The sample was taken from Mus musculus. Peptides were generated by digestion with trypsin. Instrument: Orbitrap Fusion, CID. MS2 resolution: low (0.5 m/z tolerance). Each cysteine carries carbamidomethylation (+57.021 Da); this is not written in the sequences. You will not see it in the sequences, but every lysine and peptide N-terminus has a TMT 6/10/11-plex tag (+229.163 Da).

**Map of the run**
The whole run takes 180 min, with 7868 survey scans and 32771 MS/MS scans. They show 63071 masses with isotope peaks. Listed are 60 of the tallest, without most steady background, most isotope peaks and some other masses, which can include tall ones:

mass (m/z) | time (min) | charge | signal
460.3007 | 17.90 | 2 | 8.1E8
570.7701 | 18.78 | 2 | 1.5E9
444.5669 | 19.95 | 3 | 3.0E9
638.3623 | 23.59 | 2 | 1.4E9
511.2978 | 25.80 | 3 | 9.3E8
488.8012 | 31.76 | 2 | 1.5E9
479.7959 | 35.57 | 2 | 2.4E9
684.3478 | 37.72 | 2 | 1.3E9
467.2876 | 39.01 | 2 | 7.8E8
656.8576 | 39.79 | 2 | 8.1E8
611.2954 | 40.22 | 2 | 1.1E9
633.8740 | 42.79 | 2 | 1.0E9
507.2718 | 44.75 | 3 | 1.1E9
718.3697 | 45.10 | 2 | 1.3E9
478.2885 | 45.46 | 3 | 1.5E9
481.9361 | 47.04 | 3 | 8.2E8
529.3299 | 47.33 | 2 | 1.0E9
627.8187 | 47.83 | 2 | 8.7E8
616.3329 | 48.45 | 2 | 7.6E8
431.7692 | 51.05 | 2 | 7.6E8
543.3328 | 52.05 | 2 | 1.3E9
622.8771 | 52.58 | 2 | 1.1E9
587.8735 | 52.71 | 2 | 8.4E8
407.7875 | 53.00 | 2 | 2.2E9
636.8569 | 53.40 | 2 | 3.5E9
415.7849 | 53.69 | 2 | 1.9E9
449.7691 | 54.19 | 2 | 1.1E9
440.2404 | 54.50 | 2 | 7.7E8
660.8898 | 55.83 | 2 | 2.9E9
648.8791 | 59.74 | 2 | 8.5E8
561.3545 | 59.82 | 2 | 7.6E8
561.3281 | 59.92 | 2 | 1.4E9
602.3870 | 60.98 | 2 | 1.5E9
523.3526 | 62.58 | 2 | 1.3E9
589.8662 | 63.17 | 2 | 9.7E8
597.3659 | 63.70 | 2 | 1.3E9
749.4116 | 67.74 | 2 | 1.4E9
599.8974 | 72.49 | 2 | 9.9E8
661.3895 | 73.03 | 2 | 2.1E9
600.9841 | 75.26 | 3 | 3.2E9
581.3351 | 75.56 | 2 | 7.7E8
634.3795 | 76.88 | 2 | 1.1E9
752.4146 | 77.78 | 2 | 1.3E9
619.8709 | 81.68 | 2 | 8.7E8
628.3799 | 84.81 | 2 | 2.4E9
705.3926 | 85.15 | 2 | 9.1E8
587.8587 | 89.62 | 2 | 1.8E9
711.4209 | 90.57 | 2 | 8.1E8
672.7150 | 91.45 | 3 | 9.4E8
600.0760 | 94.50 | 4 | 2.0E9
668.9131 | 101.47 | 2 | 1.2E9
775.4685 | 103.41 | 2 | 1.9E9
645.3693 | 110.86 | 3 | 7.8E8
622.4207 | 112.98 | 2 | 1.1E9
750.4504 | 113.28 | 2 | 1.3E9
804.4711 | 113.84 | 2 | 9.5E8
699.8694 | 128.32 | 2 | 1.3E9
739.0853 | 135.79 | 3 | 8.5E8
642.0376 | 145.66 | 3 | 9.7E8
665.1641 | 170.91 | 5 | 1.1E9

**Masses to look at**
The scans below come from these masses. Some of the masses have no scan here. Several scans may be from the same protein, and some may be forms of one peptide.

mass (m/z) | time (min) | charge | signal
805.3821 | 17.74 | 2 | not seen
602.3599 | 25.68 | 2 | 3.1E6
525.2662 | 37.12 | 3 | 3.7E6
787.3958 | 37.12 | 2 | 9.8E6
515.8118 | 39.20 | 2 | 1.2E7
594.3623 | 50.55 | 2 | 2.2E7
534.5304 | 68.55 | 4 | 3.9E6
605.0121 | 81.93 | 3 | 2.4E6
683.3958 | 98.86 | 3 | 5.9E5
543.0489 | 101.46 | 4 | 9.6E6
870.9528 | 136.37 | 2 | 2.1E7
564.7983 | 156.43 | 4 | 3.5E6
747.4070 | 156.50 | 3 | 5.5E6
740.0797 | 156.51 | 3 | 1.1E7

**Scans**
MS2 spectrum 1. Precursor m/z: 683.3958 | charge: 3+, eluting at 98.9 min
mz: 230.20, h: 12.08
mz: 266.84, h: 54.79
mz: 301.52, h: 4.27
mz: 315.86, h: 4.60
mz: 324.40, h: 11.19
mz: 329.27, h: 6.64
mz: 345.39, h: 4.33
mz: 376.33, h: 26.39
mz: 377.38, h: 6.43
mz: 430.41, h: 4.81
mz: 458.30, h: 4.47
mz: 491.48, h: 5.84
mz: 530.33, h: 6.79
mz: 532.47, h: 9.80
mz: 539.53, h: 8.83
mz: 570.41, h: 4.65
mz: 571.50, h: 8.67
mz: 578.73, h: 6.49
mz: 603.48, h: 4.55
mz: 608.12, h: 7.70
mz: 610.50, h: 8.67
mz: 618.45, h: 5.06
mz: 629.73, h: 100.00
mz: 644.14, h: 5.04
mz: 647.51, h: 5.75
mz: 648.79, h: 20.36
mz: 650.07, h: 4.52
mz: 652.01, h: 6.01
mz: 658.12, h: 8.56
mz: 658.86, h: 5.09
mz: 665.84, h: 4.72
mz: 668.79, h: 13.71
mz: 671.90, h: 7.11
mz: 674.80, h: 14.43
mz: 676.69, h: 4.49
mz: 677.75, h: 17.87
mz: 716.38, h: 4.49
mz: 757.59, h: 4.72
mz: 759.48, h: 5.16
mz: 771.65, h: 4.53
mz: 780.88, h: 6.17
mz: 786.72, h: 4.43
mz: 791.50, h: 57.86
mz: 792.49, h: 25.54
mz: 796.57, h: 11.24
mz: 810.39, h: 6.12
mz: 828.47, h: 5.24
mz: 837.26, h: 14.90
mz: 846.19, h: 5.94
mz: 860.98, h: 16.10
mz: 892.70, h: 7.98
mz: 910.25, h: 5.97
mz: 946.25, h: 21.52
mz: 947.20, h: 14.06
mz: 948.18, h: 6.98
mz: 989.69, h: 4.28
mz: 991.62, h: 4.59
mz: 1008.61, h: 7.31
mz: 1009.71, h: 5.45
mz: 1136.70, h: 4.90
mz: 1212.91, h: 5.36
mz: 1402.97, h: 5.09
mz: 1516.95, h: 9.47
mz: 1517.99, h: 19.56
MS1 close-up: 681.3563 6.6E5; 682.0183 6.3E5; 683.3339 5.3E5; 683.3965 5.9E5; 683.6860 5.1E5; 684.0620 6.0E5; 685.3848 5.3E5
What each peak is: y1+ at 376.33; y2+ at 532.47; y2++ at 266.84; y3+ at 647.51; y3++ at 324.40; y7++ at 530.33; y9++ at 629.73; b1+ at 329.27; b2+ at 430.41; b5+ at 791.50; b6+ at 892.70; b7+ at 989.69; b12+ at 1516.95; b13++ at 837.26; b9-H2O++ at 571.50; p-H2O+++ at 677.75; y1+ isotope at 377.38; b5+ isotope at 792.49
Proposed peptide: VTFVDTPGIIEN(+0.98)RK
Match confidence: very strong
Lower-ranked matches: nothing close

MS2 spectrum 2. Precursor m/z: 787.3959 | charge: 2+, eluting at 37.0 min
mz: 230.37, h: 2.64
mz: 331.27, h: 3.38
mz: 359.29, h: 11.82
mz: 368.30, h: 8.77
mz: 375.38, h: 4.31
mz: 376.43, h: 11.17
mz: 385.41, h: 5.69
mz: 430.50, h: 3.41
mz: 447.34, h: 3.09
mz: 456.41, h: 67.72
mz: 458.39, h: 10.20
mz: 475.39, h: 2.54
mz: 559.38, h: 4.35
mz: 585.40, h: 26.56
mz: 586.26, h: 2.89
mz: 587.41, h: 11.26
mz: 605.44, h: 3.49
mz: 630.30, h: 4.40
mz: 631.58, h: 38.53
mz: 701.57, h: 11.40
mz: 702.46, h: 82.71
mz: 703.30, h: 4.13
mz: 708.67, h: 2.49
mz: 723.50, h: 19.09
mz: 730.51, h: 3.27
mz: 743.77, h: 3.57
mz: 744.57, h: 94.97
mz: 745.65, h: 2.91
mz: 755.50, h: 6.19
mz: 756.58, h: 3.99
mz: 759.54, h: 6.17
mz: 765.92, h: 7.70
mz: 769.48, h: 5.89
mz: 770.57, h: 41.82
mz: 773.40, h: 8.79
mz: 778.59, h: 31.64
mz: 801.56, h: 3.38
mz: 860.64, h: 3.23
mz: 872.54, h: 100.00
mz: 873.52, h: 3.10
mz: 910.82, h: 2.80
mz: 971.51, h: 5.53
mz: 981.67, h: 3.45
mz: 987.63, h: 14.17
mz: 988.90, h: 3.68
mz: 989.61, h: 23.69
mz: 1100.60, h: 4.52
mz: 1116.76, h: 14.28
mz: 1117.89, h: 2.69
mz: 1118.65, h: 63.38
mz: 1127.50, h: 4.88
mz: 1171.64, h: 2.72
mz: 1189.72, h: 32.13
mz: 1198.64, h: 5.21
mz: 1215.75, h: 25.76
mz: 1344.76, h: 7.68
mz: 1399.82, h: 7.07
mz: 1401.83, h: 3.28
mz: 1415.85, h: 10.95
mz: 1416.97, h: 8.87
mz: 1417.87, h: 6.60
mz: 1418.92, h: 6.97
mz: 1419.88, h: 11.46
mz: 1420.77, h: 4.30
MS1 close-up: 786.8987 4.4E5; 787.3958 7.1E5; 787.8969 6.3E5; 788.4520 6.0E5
What each peak is: y3+ at 385.41; y4+ at 456.41; y5+ at 585.40; y7+ at 801.56; y8+ at 872.54; y9+ at 987.63; y10+ at 1116.76; y11+ at 1215.75; b1+ at 359.29; b2+ at 458.39; b3+ at 587.41; b4+ at 702.46; b5+ at 773.40; b6+ at 860.64; b7+ at 989.61; b8+ at 1118.65; b9+ at 1189.72; b11+ at 1399.82; y3-NH3+ at 368.30; y11-NH3+ at 1198.64; b5-H2O+ at 755.50; b7-H2O+ at 971.51; b8-H2O+ at 1100.60; b9-H2O+ at 1171.64; a1+ at 331.27; a2+ at 430.50; p-H2O++ at 778.59; y5+ isotope at 586.26; b4+ isotope at 703.30; y8+ isotope at 873.52; y10+ isotope at 1117.89
Proposed peptide: EVEDASEEAPLR
Match confidence: very strong
Lower-ranked matches: nothing close

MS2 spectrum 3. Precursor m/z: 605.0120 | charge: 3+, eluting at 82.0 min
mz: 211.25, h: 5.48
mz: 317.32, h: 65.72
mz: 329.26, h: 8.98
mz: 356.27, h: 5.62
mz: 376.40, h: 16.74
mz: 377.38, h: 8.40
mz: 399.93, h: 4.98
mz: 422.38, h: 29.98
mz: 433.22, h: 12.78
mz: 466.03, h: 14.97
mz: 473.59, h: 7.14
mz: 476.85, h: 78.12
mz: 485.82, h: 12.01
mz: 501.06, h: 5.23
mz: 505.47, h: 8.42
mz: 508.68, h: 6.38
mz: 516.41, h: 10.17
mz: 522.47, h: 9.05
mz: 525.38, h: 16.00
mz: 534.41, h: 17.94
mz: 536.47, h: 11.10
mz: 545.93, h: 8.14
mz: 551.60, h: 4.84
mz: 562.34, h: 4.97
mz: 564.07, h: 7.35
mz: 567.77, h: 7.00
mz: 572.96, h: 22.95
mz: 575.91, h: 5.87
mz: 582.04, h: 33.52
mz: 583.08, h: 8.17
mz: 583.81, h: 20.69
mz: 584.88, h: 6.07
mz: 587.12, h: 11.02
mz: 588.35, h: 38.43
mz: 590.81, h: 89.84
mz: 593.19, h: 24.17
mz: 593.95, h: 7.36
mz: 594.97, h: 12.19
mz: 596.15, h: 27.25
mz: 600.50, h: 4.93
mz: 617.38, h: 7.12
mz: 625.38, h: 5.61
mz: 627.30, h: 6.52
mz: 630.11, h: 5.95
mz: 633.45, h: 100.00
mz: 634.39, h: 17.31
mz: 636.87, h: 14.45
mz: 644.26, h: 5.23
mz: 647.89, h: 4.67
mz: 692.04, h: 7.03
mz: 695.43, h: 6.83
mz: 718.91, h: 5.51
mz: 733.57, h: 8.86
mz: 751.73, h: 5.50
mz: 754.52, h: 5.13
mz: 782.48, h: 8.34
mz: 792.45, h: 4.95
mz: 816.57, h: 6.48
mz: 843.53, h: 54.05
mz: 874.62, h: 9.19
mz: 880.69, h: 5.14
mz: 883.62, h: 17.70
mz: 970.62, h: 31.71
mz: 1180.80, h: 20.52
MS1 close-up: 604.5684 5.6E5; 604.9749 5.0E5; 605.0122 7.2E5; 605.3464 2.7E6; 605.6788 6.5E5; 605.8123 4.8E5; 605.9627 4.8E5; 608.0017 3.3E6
What each peak is: y1+ at 376.40; y2+ at 536.47; y3+ at 633.45; y3++ at 317.32; y5+ at 843.53; y5++ at 422.38; y6++ at 466.03; y7++ at 516.41; b6+ at 782.48; b7+ at 883.62; b8+ at 970.62; b8++ at 485.82; b9++ at 534.41; b10+ at 1180.80; b10++ at 590.81; b8-H2O++ at 476.85; b9-H2O++ at 525.38; b10-H2O++ at 582.04; y3+ isotope at 634.39
Proposed peptide: PGEVVATSPLPCK
Match confidence: very strong
Lower-ranked matches: nothing close

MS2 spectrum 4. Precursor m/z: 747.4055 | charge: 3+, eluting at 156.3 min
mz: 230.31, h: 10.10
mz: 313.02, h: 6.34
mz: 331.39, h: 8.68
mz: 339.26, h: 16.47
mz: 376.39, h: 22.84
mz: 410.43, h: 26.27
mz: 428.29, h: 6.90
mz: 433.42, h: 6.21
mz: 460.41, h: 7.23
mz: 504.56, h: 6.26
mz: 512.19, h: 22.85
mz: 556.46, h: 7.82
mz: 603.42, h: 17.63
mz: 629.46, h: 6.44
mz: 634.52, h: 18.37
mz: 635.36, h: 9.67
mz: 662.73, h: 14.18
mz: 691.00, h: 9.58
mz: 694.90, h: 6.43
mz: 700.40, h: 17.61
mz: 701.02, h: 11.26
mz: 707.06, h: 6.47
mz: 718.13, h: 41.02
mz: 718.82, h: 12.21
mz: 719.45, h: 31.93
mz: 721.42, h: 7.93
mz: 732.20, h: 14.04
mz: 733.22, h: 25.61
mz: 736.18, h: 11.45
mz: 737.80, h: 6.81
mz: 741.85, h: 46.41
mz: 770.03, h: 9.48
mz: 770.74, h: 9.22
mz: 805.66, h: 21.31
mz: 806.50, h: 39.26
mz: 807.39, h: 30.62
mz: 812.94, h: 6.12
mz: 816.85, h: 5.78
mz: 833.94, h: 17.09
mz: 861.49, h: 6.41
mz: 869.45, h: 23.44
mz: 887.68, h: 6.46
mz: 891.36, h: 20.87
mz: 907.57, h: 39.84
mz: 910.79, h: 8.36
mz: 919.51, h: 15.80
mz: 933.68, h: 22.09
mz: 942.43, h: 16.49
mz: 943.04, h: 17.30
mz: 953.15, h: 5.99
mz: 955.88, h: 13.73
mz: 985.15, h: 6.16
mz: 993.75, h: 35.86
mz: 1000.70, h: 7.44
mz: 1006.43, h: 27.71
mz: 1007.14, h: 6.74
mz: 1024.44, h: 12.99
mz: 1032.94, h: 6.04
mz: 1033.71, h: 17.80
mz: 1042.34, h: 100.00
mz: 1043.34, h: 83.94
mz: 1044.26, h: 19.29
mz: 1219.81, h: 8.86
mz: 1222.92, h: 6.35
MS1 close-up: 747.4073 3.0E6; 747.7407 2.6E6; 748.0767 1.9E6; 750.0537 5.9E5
What each peak is: y1+ at 376.39; y2+ at 504.56; y3+ at 603.42; y6+ at 887.68; y7+ at 1000.70; y9+ at 1222.92; y11++ at 718.13; y15++ at 891.36; y16++ at 955.88; b1+ at 331.39; b2+ at 460.41; b6+ at 806.50; b7+ at 919.51; b13++ at 770.03; p-H2O+++ at 741.85
Proposed peptide: TESGSDLVAEIANVVQK with a sodium ion in place of a proton (+21.982 Da) (unlocalised)
Match confidence: strong
Lower-ranked matches: nothing close

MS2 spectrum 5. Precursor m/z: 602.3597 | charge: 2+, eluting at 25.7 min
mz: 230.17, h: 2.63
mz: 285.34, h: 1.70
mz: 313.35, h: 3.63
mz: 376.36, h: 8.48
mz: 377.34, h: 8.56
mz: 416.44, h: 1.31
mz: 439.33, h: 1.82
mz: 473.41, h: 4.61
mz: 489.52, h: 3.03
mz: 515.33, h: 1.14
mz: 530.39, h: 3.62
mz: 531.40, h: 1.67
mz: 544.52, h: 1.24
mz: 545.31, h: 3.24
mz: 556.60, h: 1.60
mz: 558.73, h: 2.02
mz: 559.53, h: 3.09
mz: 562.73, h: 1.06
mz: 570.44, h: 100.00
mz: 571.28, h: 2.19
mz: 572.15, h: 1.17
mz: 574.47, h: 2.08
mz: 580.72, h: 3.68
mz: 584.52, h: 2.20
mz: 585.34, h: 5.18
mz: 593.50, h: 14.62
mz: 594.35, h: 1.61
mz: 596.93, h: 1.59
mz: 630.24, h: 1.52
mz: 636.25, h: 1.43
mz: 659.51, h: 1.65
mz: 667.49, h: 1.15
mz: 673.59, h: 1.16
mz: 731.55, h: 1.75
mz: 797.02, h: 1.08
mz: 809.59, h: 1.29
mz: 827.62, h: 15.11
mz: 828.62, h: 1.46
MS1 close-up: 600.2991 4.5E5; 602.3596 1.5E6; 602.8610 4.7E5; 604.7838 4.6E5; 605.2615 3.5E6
What each peak is: y1+ at 376.36; y2+ at 473.41; y3+ at 574.47; y6+ at 827.62; b1+ at 377.34; p-H2O++ at 593.50
Proposed peptide: M(+15.99)PGVTPK
Match confidence: very strong
Lower-ranked matches: nothing close

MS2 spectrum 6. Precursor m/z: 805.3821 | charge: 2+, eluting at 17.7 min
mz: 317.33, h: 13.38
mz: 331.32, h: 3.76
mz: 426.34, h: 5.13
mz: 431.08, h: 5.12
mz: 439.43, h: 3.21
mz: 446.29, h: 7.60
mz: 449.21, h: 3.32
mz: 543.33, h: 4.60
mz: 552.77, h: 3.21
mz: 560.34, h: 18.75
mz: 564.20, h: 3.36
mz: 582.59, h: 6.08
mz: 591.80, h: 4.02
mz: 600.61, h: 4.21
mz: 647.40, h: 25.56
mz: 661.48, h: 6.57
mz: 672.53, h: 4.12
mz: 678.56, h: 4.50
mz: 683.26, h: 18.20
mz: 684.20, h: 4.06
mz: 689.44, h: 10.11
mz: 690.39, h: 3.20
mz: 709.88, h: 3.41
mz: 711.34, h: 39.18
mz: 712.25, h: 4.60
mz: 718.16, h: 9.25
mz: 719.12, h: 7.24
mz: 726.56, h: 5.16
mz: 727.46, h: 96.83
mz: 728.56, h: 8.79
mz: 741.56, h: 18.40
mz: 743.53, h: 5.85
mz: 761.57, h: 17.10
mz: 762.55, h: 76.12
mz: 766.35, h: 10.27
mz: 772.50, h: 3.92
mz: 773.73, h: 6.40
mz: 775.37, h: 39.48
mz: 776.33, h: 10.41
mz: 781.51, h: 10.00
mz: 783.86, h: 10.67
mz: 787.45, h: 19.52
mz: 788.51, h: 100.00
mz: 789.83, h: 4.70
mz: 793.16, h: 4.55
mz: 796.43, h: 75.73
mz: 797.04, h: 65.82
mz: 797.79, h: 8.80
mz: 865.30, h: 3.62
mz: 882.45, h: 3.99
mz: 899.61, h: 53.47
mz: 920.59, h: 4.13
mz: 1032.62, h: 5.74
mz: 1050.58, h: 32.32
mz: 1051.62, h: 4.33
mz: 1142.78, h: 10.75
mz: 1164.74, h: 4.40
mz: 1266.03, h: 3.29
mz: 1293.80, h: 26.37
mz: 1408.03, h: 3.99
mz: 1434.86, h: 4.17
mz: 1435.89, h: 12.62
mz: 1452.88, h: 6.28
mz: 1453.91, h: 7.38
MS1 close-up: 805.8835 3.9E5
What each peak is: y6+ at 689.44; y8+ at 899.61; y9+ at 1050.58; y11++ at 647.40; b4+ at 711.34; b11+ at 1435.89; y8-NH3+ at 882.45; y3+ or b1+ at 317.33; y5+ or b3+ at 560.34; y11+ or b9+ at 1293.80; p-H2O++ at 796.43; y6+ isotope at 690.39; b4+ isotope at 712.25; y9+ isotope at 1051.62
Proposed peptide: SENEPIENEAAR, carrying a sodium ion in place of a proton (+21.982 Da) at an undetermined site
Match confidence: strong
Lower-ranked matches: nothing close

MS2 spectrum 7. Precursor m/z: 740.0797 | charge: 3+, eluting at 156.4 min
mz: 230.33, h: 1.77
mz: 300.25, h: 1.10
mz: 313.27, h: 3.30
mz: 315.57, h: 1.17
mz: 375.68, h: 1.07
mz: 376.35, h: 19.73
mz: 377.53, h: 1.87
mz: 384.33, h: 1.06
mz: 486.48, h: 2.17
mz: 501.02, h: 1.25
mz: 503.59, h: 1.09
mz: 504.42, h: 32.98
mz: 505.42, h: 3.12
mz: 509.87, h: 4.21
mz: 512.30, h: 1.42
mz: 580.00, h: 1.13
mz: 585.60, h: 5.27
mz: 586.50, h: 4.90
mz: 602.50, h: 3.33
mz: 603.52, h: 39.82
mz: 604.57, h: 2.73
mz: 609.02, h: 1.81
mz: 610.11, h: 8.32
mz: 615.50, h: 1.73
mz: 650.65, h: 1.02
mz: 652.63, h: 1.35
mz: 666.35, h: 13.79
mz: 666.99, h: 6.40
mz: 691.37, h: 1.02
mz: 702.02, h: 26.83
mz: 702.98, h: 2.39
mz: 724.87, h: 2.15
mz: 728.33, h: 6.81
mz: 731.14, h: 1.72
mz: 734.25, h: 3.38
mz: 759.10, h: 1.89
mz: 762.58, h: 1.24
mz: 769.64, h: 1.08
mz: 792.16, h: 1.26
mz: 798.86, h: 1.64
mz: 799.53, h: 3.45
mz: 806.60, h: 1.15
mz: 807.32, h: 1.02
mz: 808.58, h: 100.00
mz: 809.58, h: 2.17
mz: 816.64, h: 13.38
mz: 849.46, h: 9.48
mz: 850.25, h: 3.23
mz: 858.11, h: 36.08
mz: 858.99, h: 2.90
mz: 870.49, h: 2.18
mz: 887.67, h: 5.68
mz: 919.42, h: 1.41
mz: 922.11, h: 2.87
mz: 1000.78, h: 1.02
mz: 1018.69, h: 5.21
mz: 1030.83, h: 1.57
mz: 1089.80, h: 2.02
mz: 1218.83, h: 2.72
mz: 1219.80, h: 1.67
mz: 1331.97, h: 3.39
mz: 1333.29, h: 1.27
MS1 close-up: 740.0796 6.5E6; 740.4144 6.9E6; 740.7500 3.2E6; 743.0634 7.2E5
Against scan 4, this peptide measures about 21.98 Da lighter. Recurring here: that scan's y1+, y2+, y3+ and y6+.
What each peak is: y1+ at 376.35; y2+ at 504.42; y3+ at 603.52; y5+ at 816.64; y6+ at 887.67; b8+ at 1018.69; b8++ at 509.87; b9+ at 1089.80; b10+ at 1218.83; b10++ at 610.11; b11+ at 1331.97; b11++ at 666.35; b12++ at 702.02; b15++ at 858.11; b16++ at 922.11; y2-H2O+ at 486.48; p-H2O+++ at 734.25; y1+ isotope at 377.53; y2+ isotope at 505.42; b10+ isotope at 1219.80
Proposed peptide: TESGSDLVAEIANVVQK
Match confidence: very strong
Lower-ranked matches: nothing close

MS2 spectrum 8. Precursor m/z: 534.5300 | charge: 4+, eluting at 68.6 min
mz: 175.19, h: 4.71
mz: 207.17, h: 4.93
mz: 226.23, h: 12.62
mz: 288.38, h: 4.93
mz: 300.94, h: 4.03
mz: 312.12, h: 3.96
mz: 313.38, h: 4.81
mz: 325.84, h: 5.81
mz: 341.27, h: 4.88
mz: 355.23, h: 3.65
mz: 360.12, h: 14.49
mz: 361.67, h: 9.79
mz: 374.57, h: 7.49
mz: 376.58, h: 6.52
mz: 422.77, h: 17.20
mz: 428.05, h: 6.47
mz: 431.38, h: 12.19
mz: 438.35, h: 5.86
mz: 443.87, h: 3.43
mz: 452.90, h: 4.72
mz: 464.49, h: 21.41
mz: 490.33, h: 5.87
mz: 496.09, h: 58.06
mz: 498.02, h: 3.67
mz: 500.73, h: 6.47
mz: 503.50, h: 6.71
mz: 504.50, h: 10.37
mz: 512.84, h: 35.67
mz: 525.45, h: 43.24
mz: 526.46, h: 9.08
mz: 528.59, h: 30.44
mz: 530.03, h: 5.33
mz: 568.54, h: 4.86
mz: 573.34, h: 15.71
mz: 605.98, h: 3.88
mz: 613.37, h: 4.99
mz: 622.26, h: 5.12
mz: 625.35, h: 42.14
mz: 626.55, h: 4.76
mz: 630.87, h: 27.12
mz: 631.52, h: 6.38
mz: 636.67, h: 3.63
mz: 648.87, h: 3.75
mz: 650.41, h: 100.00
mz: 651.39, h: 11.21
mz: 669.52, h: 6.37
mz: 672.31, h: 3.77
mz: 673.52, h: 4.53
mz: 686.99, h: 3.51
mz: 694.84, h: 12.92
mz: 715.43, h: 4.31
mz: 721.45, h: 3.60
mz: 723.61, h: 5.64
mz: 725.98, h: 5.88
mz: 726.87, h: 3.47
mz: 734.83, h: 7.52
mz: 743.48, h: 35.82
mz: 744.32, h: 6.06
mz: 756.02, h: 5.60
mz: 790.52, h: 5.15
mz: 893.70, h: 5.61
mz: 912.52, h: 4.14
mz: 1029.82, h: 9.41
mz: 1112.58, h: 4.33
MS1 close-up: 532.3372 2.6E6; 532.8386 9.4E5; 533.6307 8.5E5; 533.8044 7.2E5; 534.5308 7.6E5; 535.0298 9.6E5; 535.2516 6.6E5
What each peak is: y1+ at 175.19; y4+ at 528.59; y5+ at 625.35; y7++ at 573.34; y8++ at 630.87; y9++ at 694.84; y10++ at 743.48; b2+ at 464.49; b3+ at 650.41; b6++ at 496.09; b8++ at 756.02; y5+ isotope at 626.55; b3+ isotope at 651.39
Proposed peptide: SFWPQDYKPDTHR
Match confidence: very strong
Lower-ranked matches: nothing close

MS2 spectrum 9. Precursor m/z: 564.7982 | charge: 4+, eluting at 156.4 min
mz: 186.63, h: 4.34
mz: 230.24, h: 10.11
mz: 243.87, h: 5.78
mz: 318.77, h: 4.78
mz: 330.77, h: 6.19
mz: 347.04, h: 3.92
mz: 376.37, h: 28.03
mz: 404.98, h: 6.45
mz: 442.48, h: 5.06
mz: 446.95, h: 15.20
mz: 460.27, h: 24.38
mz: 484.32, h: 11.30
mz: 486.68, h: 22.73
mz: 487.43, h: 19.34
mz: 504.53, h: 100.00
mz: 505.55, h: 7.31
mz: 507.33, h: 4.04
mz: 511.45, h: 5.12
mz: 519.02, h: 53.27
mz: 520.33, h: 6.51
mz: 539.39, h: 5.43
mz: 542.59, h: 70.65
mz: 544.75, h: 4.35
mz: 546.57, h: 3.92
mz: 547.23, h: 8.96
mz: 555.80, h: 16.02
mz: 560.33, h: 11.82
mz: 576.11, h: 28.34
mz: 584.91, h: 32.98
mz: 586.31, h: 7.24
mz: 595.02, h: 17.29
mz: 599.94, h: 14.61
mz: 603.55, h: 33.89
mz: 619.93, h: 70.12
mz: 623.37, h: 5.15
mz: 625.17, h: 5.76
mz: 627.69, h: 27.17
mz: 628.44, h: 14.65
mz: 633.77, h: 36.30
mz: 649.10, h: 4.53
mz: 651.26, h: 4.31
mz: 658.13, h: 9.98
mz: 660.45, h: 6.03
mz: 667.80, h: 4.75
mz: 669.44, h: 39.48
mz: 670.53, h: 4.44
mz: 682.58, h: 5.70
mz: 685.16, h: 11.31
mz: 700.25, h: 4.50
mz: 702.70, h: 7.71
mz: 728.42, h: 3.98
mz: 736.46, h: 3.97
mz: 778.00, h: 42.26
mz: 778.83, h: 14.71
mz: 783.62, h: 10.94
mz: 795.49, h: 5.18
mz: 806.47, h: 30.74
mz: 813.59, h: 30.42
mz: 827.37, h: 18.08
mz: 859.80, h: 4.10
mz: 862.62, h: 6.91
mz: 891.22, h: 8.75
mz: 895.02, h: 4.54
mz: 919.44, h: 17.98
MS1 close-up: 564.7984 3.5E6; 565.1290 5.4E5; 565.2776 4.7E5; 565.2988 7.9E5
Compared with scan 7, this peptide measures about 37.95 Da heavier. Shared peaks include scan 7's y1+, y2+ and y3+.
What each peak is: y1+ at 376.37; y2+ at 504.53; y3+ at 603.55; y4+ at 702.70; y9++ at 619.93; y10++ at 669.44; y12++ at 783.62; b2+ at 460.27; b3+ at 547.23; b6+ at 806.47; b7+ at 919.44; b13++ at 778.00; y13++ or b14++ at 827.37; y2+ isotope at 505.55
Proposed peptide: TESGSDLVAEIANVVQK and a calcium ion in place of two protons (+37.947 Da), position not fixed by the fragments
Match confidence: strong
Lower-ranked matches: nothing close

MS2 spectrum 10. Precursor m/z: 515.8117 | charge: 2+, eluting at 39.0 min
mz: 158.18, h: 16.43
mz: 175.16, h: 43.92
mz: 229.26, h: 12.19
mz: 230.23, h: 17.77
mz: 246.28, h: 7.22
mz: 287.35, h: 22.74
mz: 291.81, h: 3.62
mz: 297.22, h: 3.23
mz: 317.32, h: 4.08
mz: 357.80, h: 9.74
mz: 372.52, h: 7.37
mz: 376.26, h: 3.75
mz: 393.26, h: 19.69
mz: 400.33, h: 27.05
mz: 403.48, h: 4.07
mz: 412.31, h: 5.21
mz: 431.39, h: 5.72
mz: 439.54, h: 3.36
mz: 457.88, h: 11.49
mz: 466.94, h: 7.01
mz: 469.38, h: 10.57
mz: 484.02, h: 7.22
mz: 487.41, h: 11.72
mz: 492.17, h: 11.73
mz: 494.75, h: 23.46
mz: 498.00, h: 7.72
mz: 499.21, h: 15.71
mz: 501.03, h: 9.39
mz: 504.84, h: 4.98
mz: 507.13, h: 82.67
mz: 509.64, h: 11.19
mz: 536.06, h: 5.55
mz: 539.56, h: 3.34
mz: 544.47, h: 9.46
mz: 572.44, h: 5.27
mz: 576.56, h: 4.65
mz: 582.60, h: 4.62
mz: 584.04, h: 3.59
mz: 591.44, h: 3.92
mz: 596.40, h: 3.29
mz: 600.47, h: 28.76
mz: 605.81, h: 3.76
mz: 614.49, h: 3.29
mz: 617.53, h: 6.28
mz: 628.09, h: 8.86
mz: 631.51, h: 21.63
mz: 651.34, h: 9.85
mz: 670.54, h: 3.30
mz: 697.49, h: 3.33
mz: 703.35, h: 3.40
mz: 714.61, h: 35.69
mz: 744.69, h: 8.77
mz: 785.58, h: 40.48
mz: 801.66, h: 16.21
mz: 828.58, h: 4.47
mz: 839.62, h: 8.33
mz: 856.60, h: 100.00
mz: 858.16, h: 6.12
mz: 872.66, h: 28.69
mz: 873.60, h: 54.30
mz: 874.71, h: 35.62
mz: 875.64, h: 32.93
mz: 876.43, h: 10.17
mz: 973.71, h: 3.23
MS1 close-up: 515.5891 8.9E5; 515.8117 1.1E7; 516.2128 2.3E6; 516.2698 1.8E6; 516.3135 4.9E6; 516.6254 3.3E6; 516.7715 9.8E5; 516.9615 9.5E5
What each peak is: y1+ at 175.16; y2+ at 246.28; y3+ at 317.32; y4+ at 431.39; y5+ at 544.47; y6+ at 631.51; b1+ at 287.35; b2+ at 400.33; b3+ at 487.41; b4+ at 600.47; b5+ at 714.61; b6+ at 785.58; b7+ at 856.60; y1-NH3+ at 158.18; y2-NH3+ at 229.26; y6-NH3+ at 614.49; b3-H2O+ at 469.38; b4-H2O+ at 582.60; b5-NH3+ at 697.49; b7-NH3+ at 839.62; a4+ at 572.44; a7+ at 828.58; p-H2O++ at 507.13
Proposed peptide: GLSLNAAR
Match confidence: very strong
Lower-ranked matches: nothing close

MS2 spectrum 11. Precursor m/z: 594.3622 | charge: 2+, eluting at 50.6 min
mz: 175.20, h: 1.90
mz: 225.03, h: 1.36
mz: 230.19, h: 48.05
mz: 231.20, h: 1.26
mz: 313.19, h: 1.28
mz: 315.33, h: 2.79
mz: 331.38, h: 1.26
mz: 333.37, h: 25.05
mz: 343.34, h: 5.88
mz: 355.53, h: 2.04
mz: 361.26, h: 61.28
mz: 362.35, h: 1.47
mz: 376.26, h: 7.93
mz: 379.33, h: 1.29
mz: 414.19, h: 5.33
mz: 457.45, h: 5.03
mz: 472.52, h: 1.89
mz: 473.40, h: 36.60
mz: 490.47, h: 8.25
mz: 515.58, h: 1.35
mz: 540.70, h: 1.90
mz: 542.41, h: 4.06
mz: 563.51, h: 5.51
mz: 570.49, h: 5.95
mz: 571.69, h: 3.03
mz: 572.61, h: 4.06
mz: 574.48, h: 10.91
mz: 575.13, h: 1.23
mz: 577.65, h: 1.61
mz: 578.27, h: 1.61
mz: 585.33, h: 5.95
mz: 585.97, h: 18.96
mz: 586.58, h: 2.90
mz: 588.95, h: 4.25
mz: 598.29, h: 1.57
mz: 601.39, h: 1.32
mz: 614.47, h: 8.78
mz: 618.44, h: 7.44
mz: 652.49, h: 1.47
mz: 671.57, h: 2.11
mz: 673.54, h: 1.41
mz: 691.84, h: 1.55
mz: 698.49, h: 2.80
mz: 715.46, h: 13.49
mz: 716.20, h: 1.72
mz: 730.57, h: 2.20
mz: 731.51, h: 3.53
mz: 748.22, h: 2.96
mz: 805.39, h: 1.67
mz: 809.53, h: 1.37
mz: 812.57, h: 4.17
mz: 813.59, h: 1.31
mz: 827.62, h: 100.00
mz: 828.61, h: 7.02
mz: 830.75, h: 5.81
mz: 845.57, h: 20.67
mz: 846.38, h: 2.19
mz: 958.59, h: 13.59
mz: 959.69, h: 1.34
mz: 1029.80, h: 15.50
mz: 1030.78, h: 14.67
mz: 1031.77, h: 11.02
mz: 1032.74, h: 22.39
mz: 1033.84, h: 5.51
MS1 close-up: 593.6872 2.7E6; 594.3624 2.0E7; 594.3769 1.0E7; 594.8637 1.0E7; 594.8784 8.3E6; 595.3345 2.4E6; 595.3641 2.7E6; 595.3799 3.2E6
Compared with scan 5, this peptide measures about 15.99 Da lighter. Recurring here: scan 5's y1+, y2+, y3+ and y6+. Moved by the same mass: that scan's b1+ to 361.26.
What each peak is: y1+ at 376.26; y2+ at 473.40; y3+ at 574.48; y5+ at 730.57; y6+ at 827.62; b1+ at 361.26; b4+ at 614.47; b5+ at 715.46; b6+ at 812.57; a1+ at 333.37; p-H2O++ at 585.33; b1+ isotope at 362.35; b6+ isotope at 813.59; y6+ isotope at 828.61
Proposed peptide: MPGVTPK
Match confidence: very strong
Lower-ranked matches: nothing close

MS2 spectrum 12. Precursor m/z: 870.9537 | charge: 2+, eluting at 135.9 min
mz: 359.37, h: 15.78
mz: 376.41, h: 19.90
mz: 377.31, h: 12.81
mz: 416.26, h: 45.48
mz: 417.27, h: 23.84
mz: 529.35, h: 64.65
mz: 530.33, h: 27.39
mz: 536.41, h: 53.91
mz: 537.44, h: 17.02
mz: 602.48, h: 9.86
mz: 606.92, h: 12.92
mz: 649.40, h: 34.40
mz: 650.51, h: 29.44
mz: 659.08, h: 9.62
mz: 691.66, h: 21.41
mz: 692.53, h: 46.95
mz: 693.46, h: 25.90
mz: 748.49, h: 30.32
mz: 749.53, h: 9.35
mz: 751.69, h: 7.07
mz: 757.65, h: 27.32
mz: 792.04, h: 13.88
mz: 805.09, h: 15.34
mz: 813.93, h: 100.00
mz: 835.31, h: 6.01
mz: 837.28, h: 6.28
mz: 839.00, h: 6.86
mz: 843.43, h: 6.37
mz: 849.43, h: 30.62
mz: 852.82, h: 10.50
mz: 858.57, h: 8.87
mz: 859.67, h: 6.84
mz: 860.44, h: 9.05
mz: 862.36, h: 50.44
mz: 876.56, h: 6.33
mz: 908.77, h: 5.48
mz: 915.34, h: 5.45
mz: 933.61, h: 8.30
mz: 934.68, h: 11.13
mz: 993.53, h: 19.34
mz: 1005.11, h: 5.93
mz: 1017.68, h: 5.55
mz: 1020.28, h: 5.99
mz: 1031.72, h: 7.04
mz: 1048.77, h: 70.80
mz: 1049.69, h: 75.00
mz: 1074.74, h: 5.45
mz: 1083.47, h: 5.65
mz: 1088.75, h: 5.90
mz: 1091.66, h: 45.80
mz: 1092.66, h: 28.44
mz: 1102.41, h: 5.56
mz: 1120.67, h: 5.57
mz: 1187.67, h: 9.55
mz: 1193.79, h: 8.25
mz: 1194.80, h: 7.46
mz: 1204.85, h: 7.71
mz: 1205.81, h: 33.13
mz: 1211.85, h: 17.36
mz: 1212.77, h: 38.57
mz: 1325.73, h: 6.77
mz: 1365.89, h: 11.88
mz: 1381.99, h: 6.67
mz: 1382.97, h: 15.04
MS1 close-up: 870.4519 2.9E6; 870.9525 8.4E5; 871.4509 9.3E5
What each peak is: y1+ at 376.41; y2+ at 536.41; y3+ at 649.40; y5+ at 849.43; y7+ at 1049.69; b3+ at 692.53; b8+ at 1205.81; b9+ at 1365.89; y1-NH3+ at 359.37; y7-H2O+ at 1031.72; b7-H2O+ at 1074.74; b8-H2O+ at 1187.67; p-H2O++ at 862.36; y2+ isotope at 537.44; b3+ isotope at 693.46
Proposed peptide: M(+15.99)WEEAISLCK
Match confidence: very strong
Lower-ranked matches: nothing close

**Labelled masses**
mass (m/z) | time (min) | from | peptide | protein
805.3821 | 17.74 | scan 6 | SENEPIENEAAR with a sodium ion in place of a proton (+21.982 Da) (unlocalised) | Suclg2
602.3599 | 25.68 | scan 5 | M(+15.99)PGVTPK | Pam
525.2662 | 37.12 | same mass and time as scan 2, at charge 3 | EVEDASEEAPLR | Srl
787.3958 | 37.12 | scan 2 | EVEDASEEAPLR | Srl
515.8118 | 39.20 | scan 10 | GLSLNAAR | Slc12a7
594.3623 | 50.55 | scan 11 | MPGVTPK | Pam
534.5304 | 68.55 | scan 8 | SFWPQDYKPDTHR | Srl
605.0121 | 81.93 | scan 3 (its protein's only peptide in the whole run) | PGEVVATSPLPCK | Isyna1 (rests on one peptide)
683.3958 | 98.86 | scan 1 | VTFVDTPGIIEN(+0.98)RK | Srl
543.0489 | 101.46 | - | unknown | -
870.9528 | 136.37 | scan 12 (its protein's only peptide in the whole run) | M(+15.99)WEEAISLCK | Dock2 (rests on one peptide)
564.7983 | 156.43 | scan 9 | TESGSDLVAEIANVVQK with a calcium ion in place of two protons (+37.947 Da) (unlocalised) | Pam
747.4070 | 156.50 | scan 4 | TESGSDLVAEIANVVQK plus a sodium ion in place of a proton (+21.982 Da), site not determined | Pam
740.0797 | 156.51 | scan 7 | TESGSDLVAEIANVVQK | Pam

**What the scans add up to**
- Scans 1, 2 and 8: 3 peptides of Sarcalumenin (Srl, Q7TQ48). These scans cover residues 21-32, 185-198 and 291-303 of its 472 residues.
- Scans 4, 5, 7, 9 and 11: 2 peptides of Peptidyl-glycine alpha-amidating monooxygenase (Pam, P97467). These scans cover residues 67-73 and 420-436 of its 979 residues.